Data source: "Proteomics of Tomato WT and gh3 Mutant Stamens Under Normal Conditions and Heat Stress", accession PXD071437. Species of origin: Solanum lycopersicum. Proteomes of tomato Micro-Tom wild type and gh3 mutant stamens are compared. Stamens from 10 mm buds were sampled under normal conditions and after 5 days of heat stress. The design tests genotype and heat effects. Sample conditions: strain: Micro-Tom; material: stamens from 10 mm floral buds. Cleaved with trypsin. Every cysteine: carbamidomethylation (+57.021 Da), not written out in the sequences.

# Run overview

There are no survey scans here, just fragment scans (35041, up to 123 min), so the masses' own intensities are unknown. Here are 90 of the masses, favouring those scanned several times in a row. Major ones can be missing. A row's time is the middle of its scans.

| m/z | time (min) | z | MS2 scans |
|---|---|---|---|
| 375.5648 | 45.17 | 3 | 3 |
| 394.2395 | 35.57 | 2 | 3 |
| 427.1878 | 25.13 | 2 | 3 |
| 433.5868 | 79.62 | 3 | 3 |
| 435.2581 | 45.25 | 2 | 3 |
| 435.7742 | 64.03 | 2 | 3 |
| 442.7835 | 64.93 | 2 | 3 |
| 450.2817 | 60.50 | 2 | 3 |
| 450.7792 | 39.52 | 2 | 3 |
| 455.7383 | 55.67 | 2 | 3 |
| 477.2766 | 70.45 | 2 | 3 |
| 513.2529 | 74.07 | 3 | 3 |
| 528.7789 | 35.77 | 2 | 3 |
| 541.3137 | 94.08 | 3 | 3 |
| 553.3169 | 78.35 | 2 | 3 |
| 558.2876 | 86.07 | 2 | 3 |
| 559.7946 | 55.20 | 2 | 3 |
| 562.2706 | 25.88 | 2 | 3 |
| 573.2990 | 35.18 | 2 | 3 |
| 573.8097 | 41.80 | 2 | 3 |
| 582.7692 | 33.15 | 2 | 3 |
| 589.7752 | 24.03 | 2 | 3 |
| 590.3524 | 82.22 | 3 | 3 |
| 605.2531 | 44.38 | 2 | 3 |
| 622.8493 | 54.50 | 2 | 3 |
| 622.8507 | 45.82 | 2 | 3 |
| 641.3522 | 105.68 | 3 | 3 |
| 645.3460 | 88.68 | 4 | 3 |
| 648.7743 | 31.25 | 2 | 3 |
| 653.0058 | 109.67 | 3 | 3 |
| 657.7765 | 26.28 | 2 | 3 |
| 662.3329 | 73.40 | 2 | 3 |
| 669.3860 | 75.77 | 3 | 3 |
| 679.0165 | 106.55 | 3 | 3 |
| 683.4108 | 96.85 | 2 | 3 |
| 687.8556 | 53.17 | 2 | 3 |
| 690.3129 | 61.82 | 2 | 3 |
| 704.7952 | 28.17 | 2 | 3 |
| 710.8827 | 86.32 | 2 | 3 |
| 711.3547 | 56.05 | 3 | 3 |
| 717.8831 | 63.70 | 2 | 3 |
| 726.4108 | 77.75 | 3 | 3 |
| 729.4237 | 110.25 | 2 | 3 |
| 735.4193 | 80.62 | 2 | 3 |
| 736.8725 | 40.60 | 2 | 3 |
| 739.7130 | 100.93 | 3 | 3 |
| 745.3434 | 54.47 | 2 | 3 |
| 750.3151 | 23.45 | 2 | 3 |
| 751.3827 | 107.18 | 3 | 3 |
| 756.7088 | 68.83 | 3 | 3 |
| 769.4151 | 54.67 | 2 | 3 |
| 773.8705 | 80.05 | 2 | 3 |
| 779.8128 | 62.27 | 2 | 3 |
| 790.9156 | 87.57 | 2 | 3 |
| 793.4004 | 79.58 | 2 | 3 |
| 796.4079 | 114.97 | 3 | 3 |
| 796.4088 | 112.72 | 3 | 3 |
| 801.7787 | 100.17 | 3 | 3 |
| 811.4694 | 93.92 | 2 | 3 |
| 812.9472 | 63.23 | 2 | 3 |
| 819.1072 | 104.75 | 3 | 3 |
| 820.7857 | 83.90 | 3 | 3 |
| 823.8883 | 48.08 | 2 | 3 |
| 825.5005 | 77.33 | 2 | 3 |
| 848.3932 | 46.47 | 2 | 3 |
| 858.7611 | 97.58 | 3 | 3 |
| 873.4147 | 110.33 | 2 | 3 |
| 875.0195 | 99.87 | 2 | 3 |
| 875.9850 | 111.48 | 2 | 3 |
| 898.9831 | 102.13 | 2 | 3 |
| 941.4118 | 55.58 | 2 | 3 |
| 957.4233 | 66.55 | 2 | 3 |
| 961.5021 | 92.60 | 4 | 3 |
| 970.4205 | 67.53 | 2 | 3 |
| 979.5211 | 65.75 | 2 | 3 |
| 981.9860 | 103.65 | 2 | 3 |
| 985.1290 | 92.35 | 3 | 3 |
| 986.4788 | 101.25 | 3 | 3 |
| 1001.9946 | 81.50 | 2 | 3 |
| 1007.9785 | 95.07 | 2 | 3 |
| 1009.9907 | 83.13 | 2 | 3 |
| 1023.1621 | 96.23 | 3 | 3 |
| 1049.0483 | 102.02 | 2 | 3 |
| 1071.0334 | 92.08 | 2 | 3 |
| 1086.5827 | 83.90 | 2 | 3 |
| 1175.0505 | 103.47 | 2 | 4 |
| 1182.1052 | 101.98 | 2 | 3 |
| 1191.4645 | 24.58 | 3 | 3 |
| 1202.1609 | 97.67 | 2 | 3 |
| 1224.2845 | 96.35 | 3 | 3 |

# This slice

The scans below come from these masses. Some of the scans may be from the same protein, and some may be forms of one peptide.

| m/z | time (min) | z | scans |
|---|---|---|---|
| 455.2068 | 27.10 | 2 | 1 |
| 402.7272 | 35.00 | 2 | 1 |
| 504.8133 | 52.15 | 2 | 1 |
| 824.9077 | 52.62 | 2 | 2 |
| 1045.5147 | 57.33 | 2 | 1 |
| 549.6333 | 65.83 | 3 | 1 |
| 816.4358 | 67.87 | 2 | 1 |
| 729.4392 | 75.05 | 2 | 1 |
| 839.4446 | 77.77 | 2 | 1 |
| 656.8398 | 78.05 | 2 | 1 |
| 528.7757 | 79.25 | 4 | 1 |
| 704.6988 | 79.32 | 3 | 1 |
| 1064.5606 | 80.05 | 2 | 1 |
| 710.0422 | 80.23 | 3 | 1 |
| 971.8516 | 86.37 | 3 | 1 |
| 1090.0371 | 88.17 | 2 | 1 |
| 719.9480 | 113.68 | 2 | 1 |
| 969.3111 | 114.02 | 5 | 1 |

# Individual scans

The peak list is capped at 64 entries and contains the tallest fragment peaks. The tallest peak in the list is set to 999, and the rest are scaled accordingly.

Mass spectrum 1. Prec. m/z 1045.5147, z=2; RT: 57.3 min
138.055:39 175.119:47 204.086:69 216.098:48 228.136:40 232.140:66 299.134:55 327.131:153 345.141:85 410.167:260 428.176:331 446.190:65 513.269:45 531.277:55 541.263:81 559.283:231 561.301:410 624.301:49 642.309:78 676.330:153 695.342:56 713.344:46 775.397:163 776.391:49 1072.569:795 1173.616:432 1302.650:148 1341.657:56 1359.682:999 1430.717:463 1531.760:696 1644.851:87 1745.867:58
Interpreted peaks: 175.12 -> y1; 216.10 -> SQ internal; 232.14 -> y2; 327.13 -> b3-18; 345.14 -> b3; 428.18 -> b4-18; 446.19 -> b4; 541.26 -> b5-18; 561.30 -> y5; 642.31 -> b6-18; 676.33 -> y6; 713.34 -> b7-18; 775.40 -> y7; 1072.57 -> y10; 1173.62 -> y11; 1302.65 -> y12; 1359.68 -> y13; 1430.72 -> y14; 1531.76 -> y15; 1644.85 -> y16
Sequence: ESQTLTAGETPTVVDTEVGR, probability 99%
From: CN hydrolase domain-containing protein (LOC101246455, A0A3Q7IIW4)

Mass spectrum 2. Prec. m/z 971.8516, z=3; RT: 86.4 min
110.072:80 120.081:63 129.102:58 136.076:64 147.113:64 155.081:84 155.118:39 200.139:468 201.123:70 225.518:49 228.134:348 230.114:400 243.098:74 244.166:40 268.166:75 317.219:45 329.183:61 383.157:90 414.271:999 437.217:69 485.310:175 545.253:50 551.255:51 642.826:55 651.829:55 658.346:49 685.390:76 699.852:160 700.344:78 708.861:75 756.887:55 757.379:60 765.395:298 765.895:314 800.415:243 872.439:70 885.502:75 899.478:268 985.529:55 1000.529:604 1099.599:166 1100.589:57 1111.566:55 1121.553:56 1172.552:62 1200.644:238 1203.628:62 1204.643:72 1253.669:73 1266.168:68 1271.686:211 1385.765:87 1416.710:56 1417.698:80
Interpreted peaks: 129.10 -> y1-18; 147.11 -> y1; 155.08 -> PG internal; 200.14 -> a2; 201.12 -> TV internal; 228.13 -> b2; 268.17 -> PGL internal; 317.22 -> y3; 329.18 -> b3; 414.27 -> y4; 485.31 -> y5; 545.25 -> b5; 642.83 -> b12-18(2+); 651.83 -> b12(2+); 658.35 -> b6; 685.39 -> y7; 699.85 -> b13-18(2+); 700.34 -> b13-17(2+); 708.86 -> b13(2+); 756.89 -> b14-17(2+); 765.40 -> b14(2+); 765.90 -> b14(2+) isotope; 800.42 -> y8; 885.50 -> b8; 899.48 -> y9; 1000.53 -> b9; 1099.60 -> y11; 1200.64 -> y12; 1253.67 -> y13-18; 1271.69 -> y13; 1416.71 -> b13
Sequence: NLTTDIKVDTNSNLLATVTVDEAAPGLK, probability 99%
From: Voltage-dependent anion-selective channel protein (LOC101254065, A0A3Q7FHW8)

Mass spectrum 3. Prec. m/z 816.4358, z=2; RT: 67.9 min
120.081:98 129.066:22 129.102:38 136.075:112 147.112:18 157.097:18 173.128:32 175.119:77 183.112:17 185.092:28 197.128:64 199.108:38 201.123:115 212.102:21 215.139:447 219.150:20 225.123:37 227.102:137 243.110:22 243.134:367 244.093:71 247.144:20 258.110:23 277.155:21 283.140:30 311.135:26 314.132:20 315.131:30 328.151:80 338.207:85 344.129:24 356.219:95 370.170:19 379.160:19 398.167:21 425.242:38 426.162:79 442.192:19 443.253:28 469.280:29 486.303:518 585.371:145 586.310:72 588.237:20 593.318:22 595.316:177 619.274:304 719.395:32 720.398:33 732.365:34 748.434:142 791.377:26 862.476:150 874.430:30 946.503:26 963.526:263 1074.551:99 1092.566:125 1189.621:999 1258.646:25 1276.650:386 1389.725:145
Interpreted peaks: 136.08 -> Imm-Y; 157.10 -> SP-28 internal; 173.13 -> LS-28 internal; 175.12 -> y1; 183.11 -> LS-18 internal; 185.09 -> SP internal; 197.13 -> VP internal; 199.11 -> PE-28 internal; 201.12 -> LS internal; 215.14 -> a2; 225.12 -> b2-18; 227.10 -> PE internal; 243.13 -> b2; 314.13 -> SPE internal; 328.15 -> PET internal; 338.21 -> b3-18; 356.22 -> b3; 379.16 -> TNY internal; 425.24 -> b4-18; 442.19 -> PETN internal; 443.25 -> b4; 469.28 -> y4-17; 486.30 -> y4; 585.37 -> y5; 586.31 -> y10-18(2+); 595.32 -> y10(2+); 748.43 -> y6; 862.48 -> y7; 946.50 -> y8-17; 963.53 -> y8; 1074.55 -> y9-18; 1092.57 -> y9; 1189.62 -> y10; 1258.65 -> y11-18; 1276.65 -> y11; 1389.73 -> y12
Sequence: EILSPETNYVPITR, probability 99%
From: Putative 3,4-dihydroxy-2-butanone kinase (DHBK, O04059)

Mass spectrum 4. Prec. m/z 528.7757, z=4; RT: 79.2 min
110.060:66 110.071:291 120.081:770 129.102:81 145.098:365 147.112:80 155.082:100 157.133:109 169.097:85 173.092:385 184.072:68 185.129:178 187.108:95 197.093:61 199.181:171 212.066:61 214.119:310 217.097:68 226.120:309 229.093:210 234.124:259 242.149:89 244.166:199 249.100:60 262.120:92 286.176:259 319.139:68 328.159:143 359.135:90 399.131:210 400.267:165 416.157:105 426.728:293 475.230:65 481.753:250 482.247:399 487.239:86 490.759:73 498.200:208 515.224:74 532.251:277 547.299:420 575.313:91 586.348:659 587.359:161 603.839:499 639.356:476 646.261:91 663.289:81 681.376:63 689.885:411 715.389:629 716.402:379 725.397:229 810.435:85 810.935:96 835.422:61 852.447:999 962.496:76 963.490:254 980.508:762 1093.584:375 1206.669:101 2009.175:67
Interpreted peaks: 110.07 -> Imm-H; 120.08 -> Imm-F; 129.10 -> y1-18; 145.10 -> AT-28 internal; 147.11 -> y1; 155.08 -> AT-18 internal; 157.13 -> AL-28 internal; 173.09 -> AT internal; 185.13 -> AL internal; 197.09 -> b2-17; 214.12 -> b2; 229.09 -> NN internal; 234.12 -> NF-28 internal; 242.15 -> IQ internal; 244.17 -> y2; 262.12 -> NF internal; 286.18 -> TAL internal; 319.14 -> NFG internal; 328.16 -> b3; 400.27 -> y3; 426.73 -> y6(2+); 475.23 -> b4; 481.75 -> y7-18(2+); 482.25 -> y7-17(2+); 490.76 -> y7(2+); 515.22 -> b5-17; 532.25 -> b5; 547.30 -> y8(2+); 586.35 -> y4; 603.84 -> y9(2+); 639.36 -> y10(2+); 646.26 -> b6-17; 663.29 -> b6; 681.38 -> y11-17(2+); 689.89 -> y11(2+); 715.39 -> y5; 716.40 -> y12-18(2+); 725.40 -> y12(2+); 810.44 -> y14-18(2+); 810.94 -> y14-18(2+) isotope; 835.42 -> y6-17; 852.45 -> y6; 962.50 -> y7-18; 963.49 -> y7-17; 980.51 -> y7; 1093.58 -> y8; 1206.67 -> y9
Sequence: VNNFGMATALIQHEWRPK, probability 99%
From: Voltage-dependent anion-selective channel protein (LOC101254065, A0A3Q7FHW8)

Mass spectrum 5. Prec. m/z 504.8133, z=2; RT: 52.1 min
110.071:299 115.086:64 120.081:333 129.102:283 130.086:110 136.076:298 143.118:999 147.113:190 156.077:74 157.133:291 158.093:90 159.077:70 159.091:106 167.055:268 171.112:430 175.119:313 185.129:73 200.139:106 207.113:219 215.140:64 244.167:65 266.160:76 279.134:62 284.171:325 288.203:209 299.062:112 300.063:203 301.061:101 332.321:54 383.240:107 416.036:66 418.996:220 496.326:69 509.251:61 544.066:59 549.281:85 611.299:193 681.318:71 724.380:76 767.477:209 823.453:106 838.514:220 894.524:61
Interpreted peaks: 110.07 -> Imm-H; 129.10 -> y1-18; 130.09 -> y1-17; 143.12 -> a2; 147.11 -> y1; 171.11 -> b2; 266.16 -> y2-18; 284.17 -> y2; 383.24 -> y3; 496.33 -> y4; 767.48 -> y7; 838.51 -> y8
Sequence: GLAGTLLVHK, probability 99%
From: Putative 3,4-dihydroxy-2-butanone kinase (DHBK, O04059)

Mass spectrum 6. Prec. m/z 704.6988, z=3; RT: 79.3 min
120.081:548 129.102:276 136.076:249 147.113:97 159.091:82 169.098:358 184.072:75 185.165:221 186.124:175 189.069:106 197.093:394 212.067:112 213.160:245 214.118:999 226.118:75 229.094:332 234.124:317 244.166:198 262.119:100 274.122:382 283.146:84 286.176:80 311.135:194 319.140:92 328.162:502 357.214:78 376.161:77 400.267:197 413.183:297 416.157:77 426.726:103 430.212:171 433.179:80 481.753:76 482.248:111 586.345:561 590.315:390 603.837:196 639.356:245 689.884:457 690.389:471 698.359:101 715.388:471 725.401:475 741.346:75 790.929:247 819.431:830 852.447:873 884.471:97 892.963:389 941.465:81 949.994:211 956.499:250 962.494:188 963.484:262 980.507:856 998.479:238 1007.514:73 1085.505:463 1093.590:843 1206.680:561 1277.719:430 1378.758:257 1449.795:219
The same neutral mass as scan 4, in a different charge state and at about the same time. Recurring here: that scan's y6(2+), y7, y8, y9, y9(2+), y10(2+), y11(2+) and y12(2+).
Interpreted peaks: 120.08 -> Imm-F; 129.10 -> y1-18; 147.11 -> y1; 159.09 -> Imm-W; 186.12 -> a2; 189.07 -> GM internal; 197.09 -> b2-17; 214.12 -> b2; 229.09 -> NN internal; 234.12 -> NF-28 internal; 244.17 -> y2; 262.12 -> NF internal; 286.18 -> TAL internal; 311.14 -> b3-17; 319.14 -> NFG internal; 328.16 -> b3; 357.21 -> ATAL internal; 376.16 -> NNF internal; 400.27 -> y3; 426.73 -> y6(2+); 481.75 -> y7-18(2+); 482.25 -> y7-17(2+); 586.35 -> y4; 603.84 -> y9(2+); 639.36 -> y10(2+); 689.88 -> y11(2+); 690.39 -> y11(2+) isotope; 698.36 -> y5-17; 715.39 -> y5; 725.40 -> y12(2+); 790.93 -> y13(2+); 819.43 -> y14(2+); 852.45 -> y6; 892.96 -> y15(2+); 941.47 -> y16-17(2+); 949.99 -> y16(2+); 962.49 -> y7-18; 963.48 -> y7-17; 980.51 -> y7; 1093.59 -> y8; 1206.68 -> y9; 1277.72 -> y10; 1378.76 -> y11; 1449.80 -> y12
Sequence: VNNFGMATALIQHEWRPK, probability 99%
From: Voltage-dependent anion-selective channel protein (LOC101254065, A0A3Q7FHW8)

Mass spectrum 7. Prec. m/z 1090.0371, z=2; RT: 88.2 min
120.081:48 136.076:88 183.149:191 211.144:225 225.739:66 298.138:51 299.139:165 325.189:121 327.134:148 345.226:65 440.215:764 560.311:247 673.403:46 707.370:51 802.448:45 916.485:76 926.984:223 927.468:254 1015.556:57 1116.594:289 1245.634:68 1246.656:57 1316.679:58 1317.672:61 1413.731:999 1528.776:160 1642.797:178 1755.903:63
Interpreted peaks: 136.08 -> Imm-Y; 183.15 -> PL-28 internal; 211.14 -> PL internal; 298.14 -> PAE internal; 299.14 -> a2; 325.19 -> PLN internal; 327.13 -> b2; 345.23 -> y3; 440.22 -> PLND internal; 560.31 -> y6; 673.40 -> y7; 707.37 -> y14(2+); 802.45 -> y8; 916.49 -> y9; 926.98 -> y18(2+); 1015.56 -> y10; 1116.59 -> y11; 1245.63 -> y12; 1316.68 -> y13; 1317.67 -> y13 isotope; 1413.73 -> y14; 1528.78 -> y15; 1642.80 -> y16; 1755.90 -> y17
Sequence: YYPLNDPAETVNEIGASIGR, probability 99%
From: Putative 3,4-dihydroxy-2-butanone kinase (DHBK, O04059)

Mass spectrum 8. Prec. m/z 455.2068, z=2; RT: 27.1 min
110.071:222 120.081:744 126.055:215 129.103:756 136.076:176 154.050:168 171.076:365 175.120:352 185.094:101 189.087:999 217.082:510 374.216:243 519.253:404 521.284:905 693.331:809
Interpreted peaks: 120.08 -> Imm-F; 175.12 -> y1; 189.09 -> a2; 217.08 -> b2; 374.22 -> y4; 521.28 -> y5; 693.33 -> y7
Sequence: SEGDFGAAR, probability 99%
From: Small ribosomal subunit protein uS5c (A0A3Q7F3S5)

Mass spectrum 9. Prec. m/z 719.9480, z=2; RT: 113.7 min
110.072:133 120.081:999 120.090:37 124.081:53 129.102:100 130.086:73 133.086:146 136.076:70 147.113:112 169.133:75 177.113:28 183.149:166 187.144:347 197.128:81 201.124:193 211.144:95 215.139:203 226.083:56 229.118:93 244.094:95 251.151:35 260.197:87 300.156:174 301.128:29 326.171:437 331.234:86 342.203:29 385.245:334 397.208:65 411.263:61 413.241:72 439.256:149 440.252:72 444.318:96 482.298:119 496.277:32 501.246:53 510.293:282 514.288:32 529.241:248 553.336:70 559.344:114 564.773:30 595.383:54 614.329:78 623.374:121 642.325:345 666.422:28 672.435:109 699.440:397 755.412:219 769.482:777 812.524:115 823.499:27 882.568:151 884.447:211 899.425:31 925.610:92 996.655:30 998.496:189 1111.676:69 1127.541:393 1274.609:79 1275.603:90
Interpreted peaks: 129.10 -> y1-18; 130.09 -> y1-17; 147.11 -> y1; 187.14 -> a2; 197.13 -> b2-18; 215.14 -> b2; 260.20 -> y2; 331.23 -> y3; 496.28 -> b5-18; 514.29 -> b5; 699.44 -> y7; 812.52 -> y8; 925.61 -> y9; 996.66 -> y10; 1111.68 -> y11
Sequence: TLLDALIPALSALK, probability 98%
From: Putative 3,4-dihydroxy-2-butanone kinase (DHBK, O04059)

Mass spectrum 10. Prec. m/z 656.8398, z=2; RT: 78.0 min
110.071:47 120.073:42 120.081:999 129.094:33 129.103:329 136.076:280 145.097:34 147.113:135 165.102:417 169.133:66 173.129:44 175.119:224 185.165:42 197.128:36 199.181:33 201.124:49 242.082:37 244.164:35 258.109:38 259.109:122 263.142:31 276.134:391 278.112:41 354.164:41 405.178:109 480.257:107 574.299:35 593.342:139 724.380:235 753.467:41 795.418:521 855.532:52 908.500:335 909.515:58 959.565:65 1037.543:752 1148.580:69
Interpreted peaks: 120.08 -> Imm-F; 136.08 -> Imm-Y; 175.12 -> y1; 258.11 -> QE internal; 259.11 -> b2-17; 276.13 -> b2; 405.18 -> b3; 480.26 -> y4; 574.30 -> y10-18(2+); 593.34 -> y5; 724.38 -> y6; 795.42 -> y7; 908.50 -> y8; 1037.54 -> y9; 1148.58 -> y10-17
Sequence: FQELAMLYAAR, probability 99%
From: CN hydrolase domain-containing protein (LOC101246455, A0A3Q7IIW4)

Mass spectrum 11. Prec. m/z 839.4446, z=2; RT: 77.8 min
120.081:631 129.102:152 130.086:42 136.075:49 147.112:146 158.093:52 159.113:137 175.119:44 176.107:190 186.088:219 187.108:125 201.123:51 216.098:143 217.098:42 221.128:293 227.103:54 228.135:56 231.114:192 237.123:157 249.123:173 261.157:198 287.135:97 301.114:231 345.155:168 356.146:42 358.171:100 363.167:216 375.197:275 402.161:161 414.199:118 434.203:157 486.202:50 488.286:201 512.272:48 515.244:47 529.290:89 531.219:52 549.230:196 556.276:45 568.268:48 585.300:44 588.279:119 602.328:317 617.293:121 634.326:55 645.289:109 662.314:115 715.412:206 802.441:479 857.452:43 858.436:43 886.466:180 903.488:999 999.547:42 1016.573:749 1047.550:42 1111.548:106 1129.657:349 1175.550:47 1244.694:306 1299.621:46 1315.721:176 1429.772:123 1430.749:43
Interpreted peaks: 120.08 -> Imm-F; 129.10 -> y1-18; 130.09 -> y1-17; 147.11 -> y1; 158.09 -> NA-28 internal; 186.09 -> NA internal; 201.12 -> SL internal; 216.10 -> TN internal; 221.13 -> a2; 228.14 -> LN internal; 231.11 -> b2-18; 249.12 -> b2; 261.16 -> y2; 287.14 -> TNA internal; 301.11 -> NAD internal; 345.16 -> b3-18; 358.17 -> y3-17; 363.17 -> b3; 375.20 -> y3; 402.16 -> TNAD internal; 414.20 -> NADL internal; 434.20 -> b4; 488.29 -> y4; 531.22 -> b5-18; 549.23 -> b5; 585.30 -> y5-17; 602.33 -> y5; 645.29 -> b6-17; 662.31 -> b6; 715.41 -> y6; 802.44 -> y7; 858.44 -> b8-18; 886.47 -> y8-17; 903.49 -> y8; 999.55 -> y9-17; 1016.57 -> y9; 1129.66 -> y10; 1244.69 -> y11; 1315.72 -> y12; 1429.77 -> y13
Sequence: FTNADLITSLNLNNK, probability 99%
From: Voltage-dependent anion-selective channel protein (LOC101254065, A0A3Q7FHW8)

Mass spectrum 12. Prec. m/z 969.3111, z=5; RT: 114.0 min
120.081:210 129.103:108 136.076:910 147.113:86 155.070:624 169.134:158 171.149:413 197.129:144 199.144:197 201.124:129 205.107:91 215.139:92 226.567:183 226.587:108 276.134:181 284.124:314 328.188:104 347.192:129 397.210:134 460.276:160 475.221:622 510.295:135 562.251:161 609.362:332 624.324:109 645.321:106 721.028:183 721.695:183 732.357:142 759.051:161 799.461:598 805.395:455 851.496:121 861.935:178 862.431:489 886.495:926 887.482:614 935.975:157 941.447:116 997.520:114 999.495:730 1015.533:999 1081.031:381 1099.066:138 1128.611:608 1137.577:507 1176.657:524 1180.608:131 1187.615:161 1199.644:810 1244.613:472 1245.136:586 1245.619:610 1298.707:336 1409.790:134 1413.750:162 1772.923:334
Interpreted peaks: no assignments
Sequence: no confident match

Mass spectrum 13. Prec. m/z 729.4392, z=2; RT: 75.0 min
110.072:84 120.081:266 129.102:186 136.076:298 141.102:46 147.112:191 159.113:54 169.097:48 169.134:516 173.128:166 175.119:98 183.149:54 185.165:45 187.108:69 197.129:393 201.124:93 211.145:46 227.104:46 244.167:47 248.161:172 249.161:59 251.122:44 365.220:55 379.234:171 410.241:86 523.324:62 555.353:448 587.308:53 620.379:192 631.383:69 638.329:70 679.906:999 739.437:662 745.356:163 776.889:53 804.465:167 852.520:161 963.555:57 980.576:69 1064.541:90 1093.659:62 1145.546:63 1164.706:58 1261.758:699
Interpreted peaks: 129.10 -> y1-18; 141.10 -> PA-28 internal; 147.11 -> y1; 169.10 -> PA internal; 169.13 -> a2; 183.15 -> LP-28 internal; 197.13 -> b2; 211.15 -> LP internal; 248.16 -> y2; 365.22 -> b4; 379.23 -> PPAL internal; 410.24 -> PALQ internal; 523.32 -> PALQL internal; 555.35 -> y5; 620.38 -> PPALQL internal; 631.38 -> y12(2+); 679.91 -> y13(2+); 739.44 -> y7; 852.52 -> y8; 963.56 -> y9-17; 980.58 -> y9; 1093.66 -> y10; 1164.71 -> y11; 1261.76 -> y12
Sequence: VPPALQLPSPPITK, probability 99%
From: CN hydrolase domain-containing protein (LOC101246455, A0A3Q7IIW4)

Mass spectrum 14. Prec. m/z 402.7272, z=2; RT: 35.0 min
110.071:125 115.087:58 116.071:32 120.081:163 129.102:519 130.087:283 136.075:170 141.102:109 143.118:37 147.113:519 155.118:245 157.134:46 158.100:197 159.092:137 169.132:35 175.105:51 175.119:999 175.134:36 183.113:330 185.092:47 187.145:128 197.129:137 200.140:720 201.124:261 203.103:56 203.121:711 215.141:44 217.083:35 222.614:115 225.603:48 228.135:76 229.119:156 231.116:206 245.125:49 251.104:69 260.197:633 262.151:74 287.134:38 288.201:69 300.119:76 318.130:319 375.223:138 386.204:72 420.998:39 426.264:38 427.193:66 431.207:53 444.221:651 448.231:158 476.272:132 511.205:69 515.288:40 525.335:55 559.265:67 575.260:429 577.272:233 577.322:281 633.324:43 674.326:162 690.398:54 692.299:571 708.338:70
Interpreted peaks: 129.10 -> y1-18; 130.09 -> y1-17; 147.11 -> y1; 200.14 -> a2; 228.14 -> b2; 260.20 -> y2; 300.12 -> TTD-18 internal; 318.13 -> TTD internal; 375.22 -> y3; 476.27 -> y4; 577.32 -> y5; 690.40 -> y6
Sequence: NLTTDIK, probability 99%
From: Voltage-dependent anion-selective channel protein (LOC101254065, A0A3Q7FHW8)

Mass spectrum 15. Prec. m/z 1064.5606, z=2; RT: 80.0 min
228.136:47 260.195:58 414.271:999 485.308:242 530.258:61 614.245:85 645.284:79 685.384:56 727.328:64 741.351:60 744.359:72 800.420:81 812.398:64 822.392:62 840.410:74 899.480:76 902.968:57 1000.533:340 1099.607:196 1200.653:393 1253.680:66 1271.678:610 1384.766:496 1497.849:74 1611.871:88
Against scan 2, the neutral mass is about 785.43 Da lighter. Shared peaks include scan 2's y4, y5, y7, y8, y9, y11, y12 and y13.
Interpreted peaks: 228.14 -> NL internal; 260.20 -> y2; 414.27 -> y4; 485.31 -> y5; 614.25 -> b6-17; 685.38 -> y7; 727.33 -> b7-17; 744.36 -> b7; 800.42 -> y8; 840.41 -> b8-17; 899.48 -> y9; 1000.53 -> y10; 1099.61 -> y11; 1200.65 -> y12; 1253.68 -> y13-18; 1271.68 -> y13; 1384.77 -> y14; 1497.85 -> y15; 1611.87 -> y16
Sequence: VDTNSNLLATVTVDEAAPGLK, probability 99%
From: Voltage-dependent anion-selective channel protein (LOC101254065, A0A3Q7FHW8)

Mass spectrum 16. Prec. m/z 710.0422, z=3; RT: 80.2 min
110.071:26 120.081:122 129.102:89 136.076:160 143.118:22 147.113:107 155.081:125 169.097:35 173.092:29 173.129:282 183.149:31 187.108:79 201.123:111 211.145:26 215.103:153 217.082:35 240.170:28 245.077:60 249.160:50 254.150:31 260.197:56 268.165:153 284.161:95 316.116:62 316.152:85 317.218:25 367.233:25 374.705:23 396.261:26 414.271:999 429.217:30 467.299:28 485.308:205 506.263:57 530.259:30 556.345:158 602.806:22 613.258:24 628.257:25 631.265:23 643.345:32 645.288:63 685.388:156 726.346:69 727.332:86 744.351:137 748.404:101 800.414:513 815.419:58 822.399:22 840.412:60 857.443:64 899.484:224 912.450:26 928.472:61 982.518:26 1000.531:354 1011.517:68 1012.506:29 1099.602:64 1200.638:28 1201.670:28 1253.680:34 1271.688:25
Same neutral mass as scan 15, at another charge and at about the same time. The peaks in common include that scan's y5, y7, y8, y9, y10, y11, y12 and y13.
Interpreted peaks: 129.10 -> y1-18; 147.11 -> y1; 155.08 -> PG internal; 169.10 -> AP internal; 173.09 -> AT internal; 173.13 -> TV-28 internal; 187.11 -> a2; 201.12 -> TV internal; 215.10 -> b2; 217.08 -> DT internal; 245.08 -> DE internal; 260.20 -> y2; 268.17 -> PGL internal; 316.12 -> DEA internal; 316.15 -> b3; 317.22 -> y3; 396.26 -> y4-18; 414.27 -> y4; 485.31 -> y5; 556.35 -> y6; 613.26 -> b6-18; 631.27 -> b6; 685.39 -> y7; 726.35 -> b7-18; 727.33 -> b7-17; 744.35 -> b7; 800.41 -> y8; 840.41 -> b8-17; 857.44 -> b8; 899.48 -> y9; 928.47 -> b9; 982.52 -> y10-18; 1000.53 -> y10; 1011.52 -> b10-18; 1099.60 -> y11; 1200.64 -> y12; 1253.68 -> y13-18; 1271.69 -> y13
Sequence: VDTNSNLLATVTVDEAAPGLK, probability 99%
From: Voltage-dependent anion-selective channel protein (LOC101254065, A0A3Q7FHW8)

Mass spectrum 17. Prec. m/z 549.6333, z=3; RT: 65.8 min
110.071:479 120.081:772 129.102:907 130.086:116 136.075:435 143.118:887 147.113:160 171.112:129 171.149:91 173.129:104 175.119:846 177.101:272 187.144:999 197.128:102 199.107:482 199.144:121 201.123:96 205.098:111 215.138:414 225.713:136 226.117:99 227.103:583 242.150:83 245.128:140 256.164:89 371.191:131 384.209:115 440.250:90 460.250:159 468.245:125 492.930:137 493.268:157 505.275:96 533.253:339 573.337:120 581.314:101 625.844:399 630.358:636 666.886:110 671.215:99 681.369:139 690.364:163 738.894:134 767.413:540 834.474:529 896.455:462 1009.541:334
Interpreted peaks: 110.07 -> Imm-H; 143.12 -> a2; 171.11 -> b2; 175.12 -> y1; 197.13 -> VP internal; 199.11 -> PE-28 internal; 227.10 -> PE internal; 242.15 -> LQ internal; 371.19 -> ELQ internal; 384.21 -> y7(2+); 460.25 -> y4; 468.25 -> PELQ internal; 492.93 -> y13(3+); 493.27 -> y13(3+) isotope; 505.28 -> y9(2+); 573.34 -> y5; 625.84 -> y11(2+); 630.36 -> y6; 690.36 -> y12(2+); 738.89 -> y13(2+); 767.41 -> y7; 896.46 -> y8; 1009.54 -> y9
Sequence: AVPELQLEHGLAVDR, probability 99%
From: Putative 3,4-dihydroxy-2-butanone kinase (DHBK, O04059)

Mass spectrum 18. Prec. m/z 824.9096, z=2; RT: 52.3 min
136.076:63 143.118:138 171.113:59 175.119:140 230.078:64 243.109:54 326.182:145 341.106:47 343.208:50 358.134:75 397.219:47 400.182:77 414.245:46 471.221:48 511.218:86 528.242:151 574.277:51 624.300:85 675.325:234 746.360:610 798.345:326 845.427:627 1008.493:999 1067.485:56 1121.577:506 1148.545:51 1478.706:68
Interpreted peaks: 136.08 -> Imm-Y; 143.12 -> a2; 171.11 -> b2; 175.12 -> y1; 230.08 -> DN internal; 243.11 -> NQ internal; 326.18 -> y3-17; 343.21 -> y3; 358.13 -> DNQ internal; 397.22 -> y4-17; 400.18 -> b4; 414.25 -> y4; 471.22 -> DNQL internal; 511.22 -> b5-17; 528.24 -> b5; 574.28 -> y5; 624.30 -> b6-17; 675.33 -> y6; 746.36 -> y7; 845.43 -> y8; 1008.49 -> y9; 1121.58 -> y10; 1478.71 -> y13
Sequence: AVDNQLYVATCAPAR, probability 99%
From: CN hydrolase domain-containing protein (LOC101246455, A0A3Q7IIW4)

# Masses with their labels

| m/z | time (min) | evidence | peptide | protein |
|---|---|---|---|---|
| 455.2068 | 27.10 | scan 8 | SEGDFGAAR | Small ribosomal subunit protein uS5c (A0A3Q7F3S5) |
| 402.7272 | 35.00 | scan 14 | NLTTDIK | Voltage-dependent anion-selective channel protein (A0A3Q7FHW8) |
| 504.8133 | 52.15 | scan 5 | GLAGTLLVHK | DHBK |
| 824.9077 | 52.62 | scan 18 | AVDNQLYVATCAPAR | CN hydrolase domain-containing protein (A0A3Q7IIW4) |
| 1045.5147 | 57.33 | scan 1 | ESQTLTAGETPTVVDTEVGR | CN hydrolase domain-containing protein (A0A3Q7IIW4) |
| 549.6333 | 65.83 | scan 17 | AVPELQLEHGLAVDR | DHBK |
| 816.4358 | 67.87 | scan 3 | EILSPETNYVPITR | DHBK |
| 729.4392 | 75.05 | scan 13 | VPPALQLPSPPITK | CN hydrolase domain-containing protein (A0A3Q7IIW4) |
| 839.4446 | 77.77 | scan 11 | FTNADLITSLNLNNK | Voltage-dependent anion-selective channel protein (A0A3Q7FHW8) |
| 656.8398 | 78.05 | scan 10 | FQELAMLYAAR | CN hydrolase domain-containing protein (A0A3Q7IIW4) |
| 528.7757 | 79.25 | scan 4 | VNNFGMATALIQHEWRPK | Voltage-dependent anion-selective channel protein (A0A3Q7FHW8) |
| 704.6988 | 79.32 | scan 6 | VNNFGMATALIQHEWRPK | Voltage-dependent anion-selective channel protein (A0A3Q7FHW8) |
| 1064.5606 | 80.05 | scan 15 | VDTNSNLLATVTVDEAAPGLK | Voltage-dependent anion-selective channel protein (A0A3Q7FHW8) |
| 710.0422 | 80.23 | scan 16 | VDTNSNLLATVTVDEAAPGLK | Voltage-dependent anion-selective channel protein (A0A3Q7FHW8) |
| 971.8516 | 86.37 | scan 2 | NLTTDIKVDTNSNLLATVTVDEAAPGLK | Voltage-dependent anion-selective channel protein (A0A3Q7FHW8) |
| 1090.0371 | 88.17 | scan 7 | YYPLNDPAETVNEIGASIGR | DHBK |
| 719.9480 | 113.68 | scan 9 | TLLDALIPALSALK | DHBK |
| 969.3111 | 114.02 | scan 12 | unknown | - |

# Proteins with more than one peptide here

- Scans 1, 10, 13 and 18: 4 peptides of CN hydrolase domain-containing protein (LOC101246455, A0A3Q7IIW4). These scans cover residues 12-25, 155-174, 185-195 and 223-237 of its 307 residues.
- Scans 2, 4, 6, 11, 14, 15 and 16: 5 peptides of Voltage-dependent anion-selective channel protein (LOC101254065, A0A3Q7FHW8). These scans cover residues 126-153, 226-240 and 293-310 of its 338 residues.
- Scans 3, 5, 7, 9 and 17: 5 peptides of Putative 3,4-dihydroxy-2-butanone kinase (DHBK, O04059). These scans cover residues 158-167, 249-262, 288-302, 431-450 and 507-520 of its 594 residues.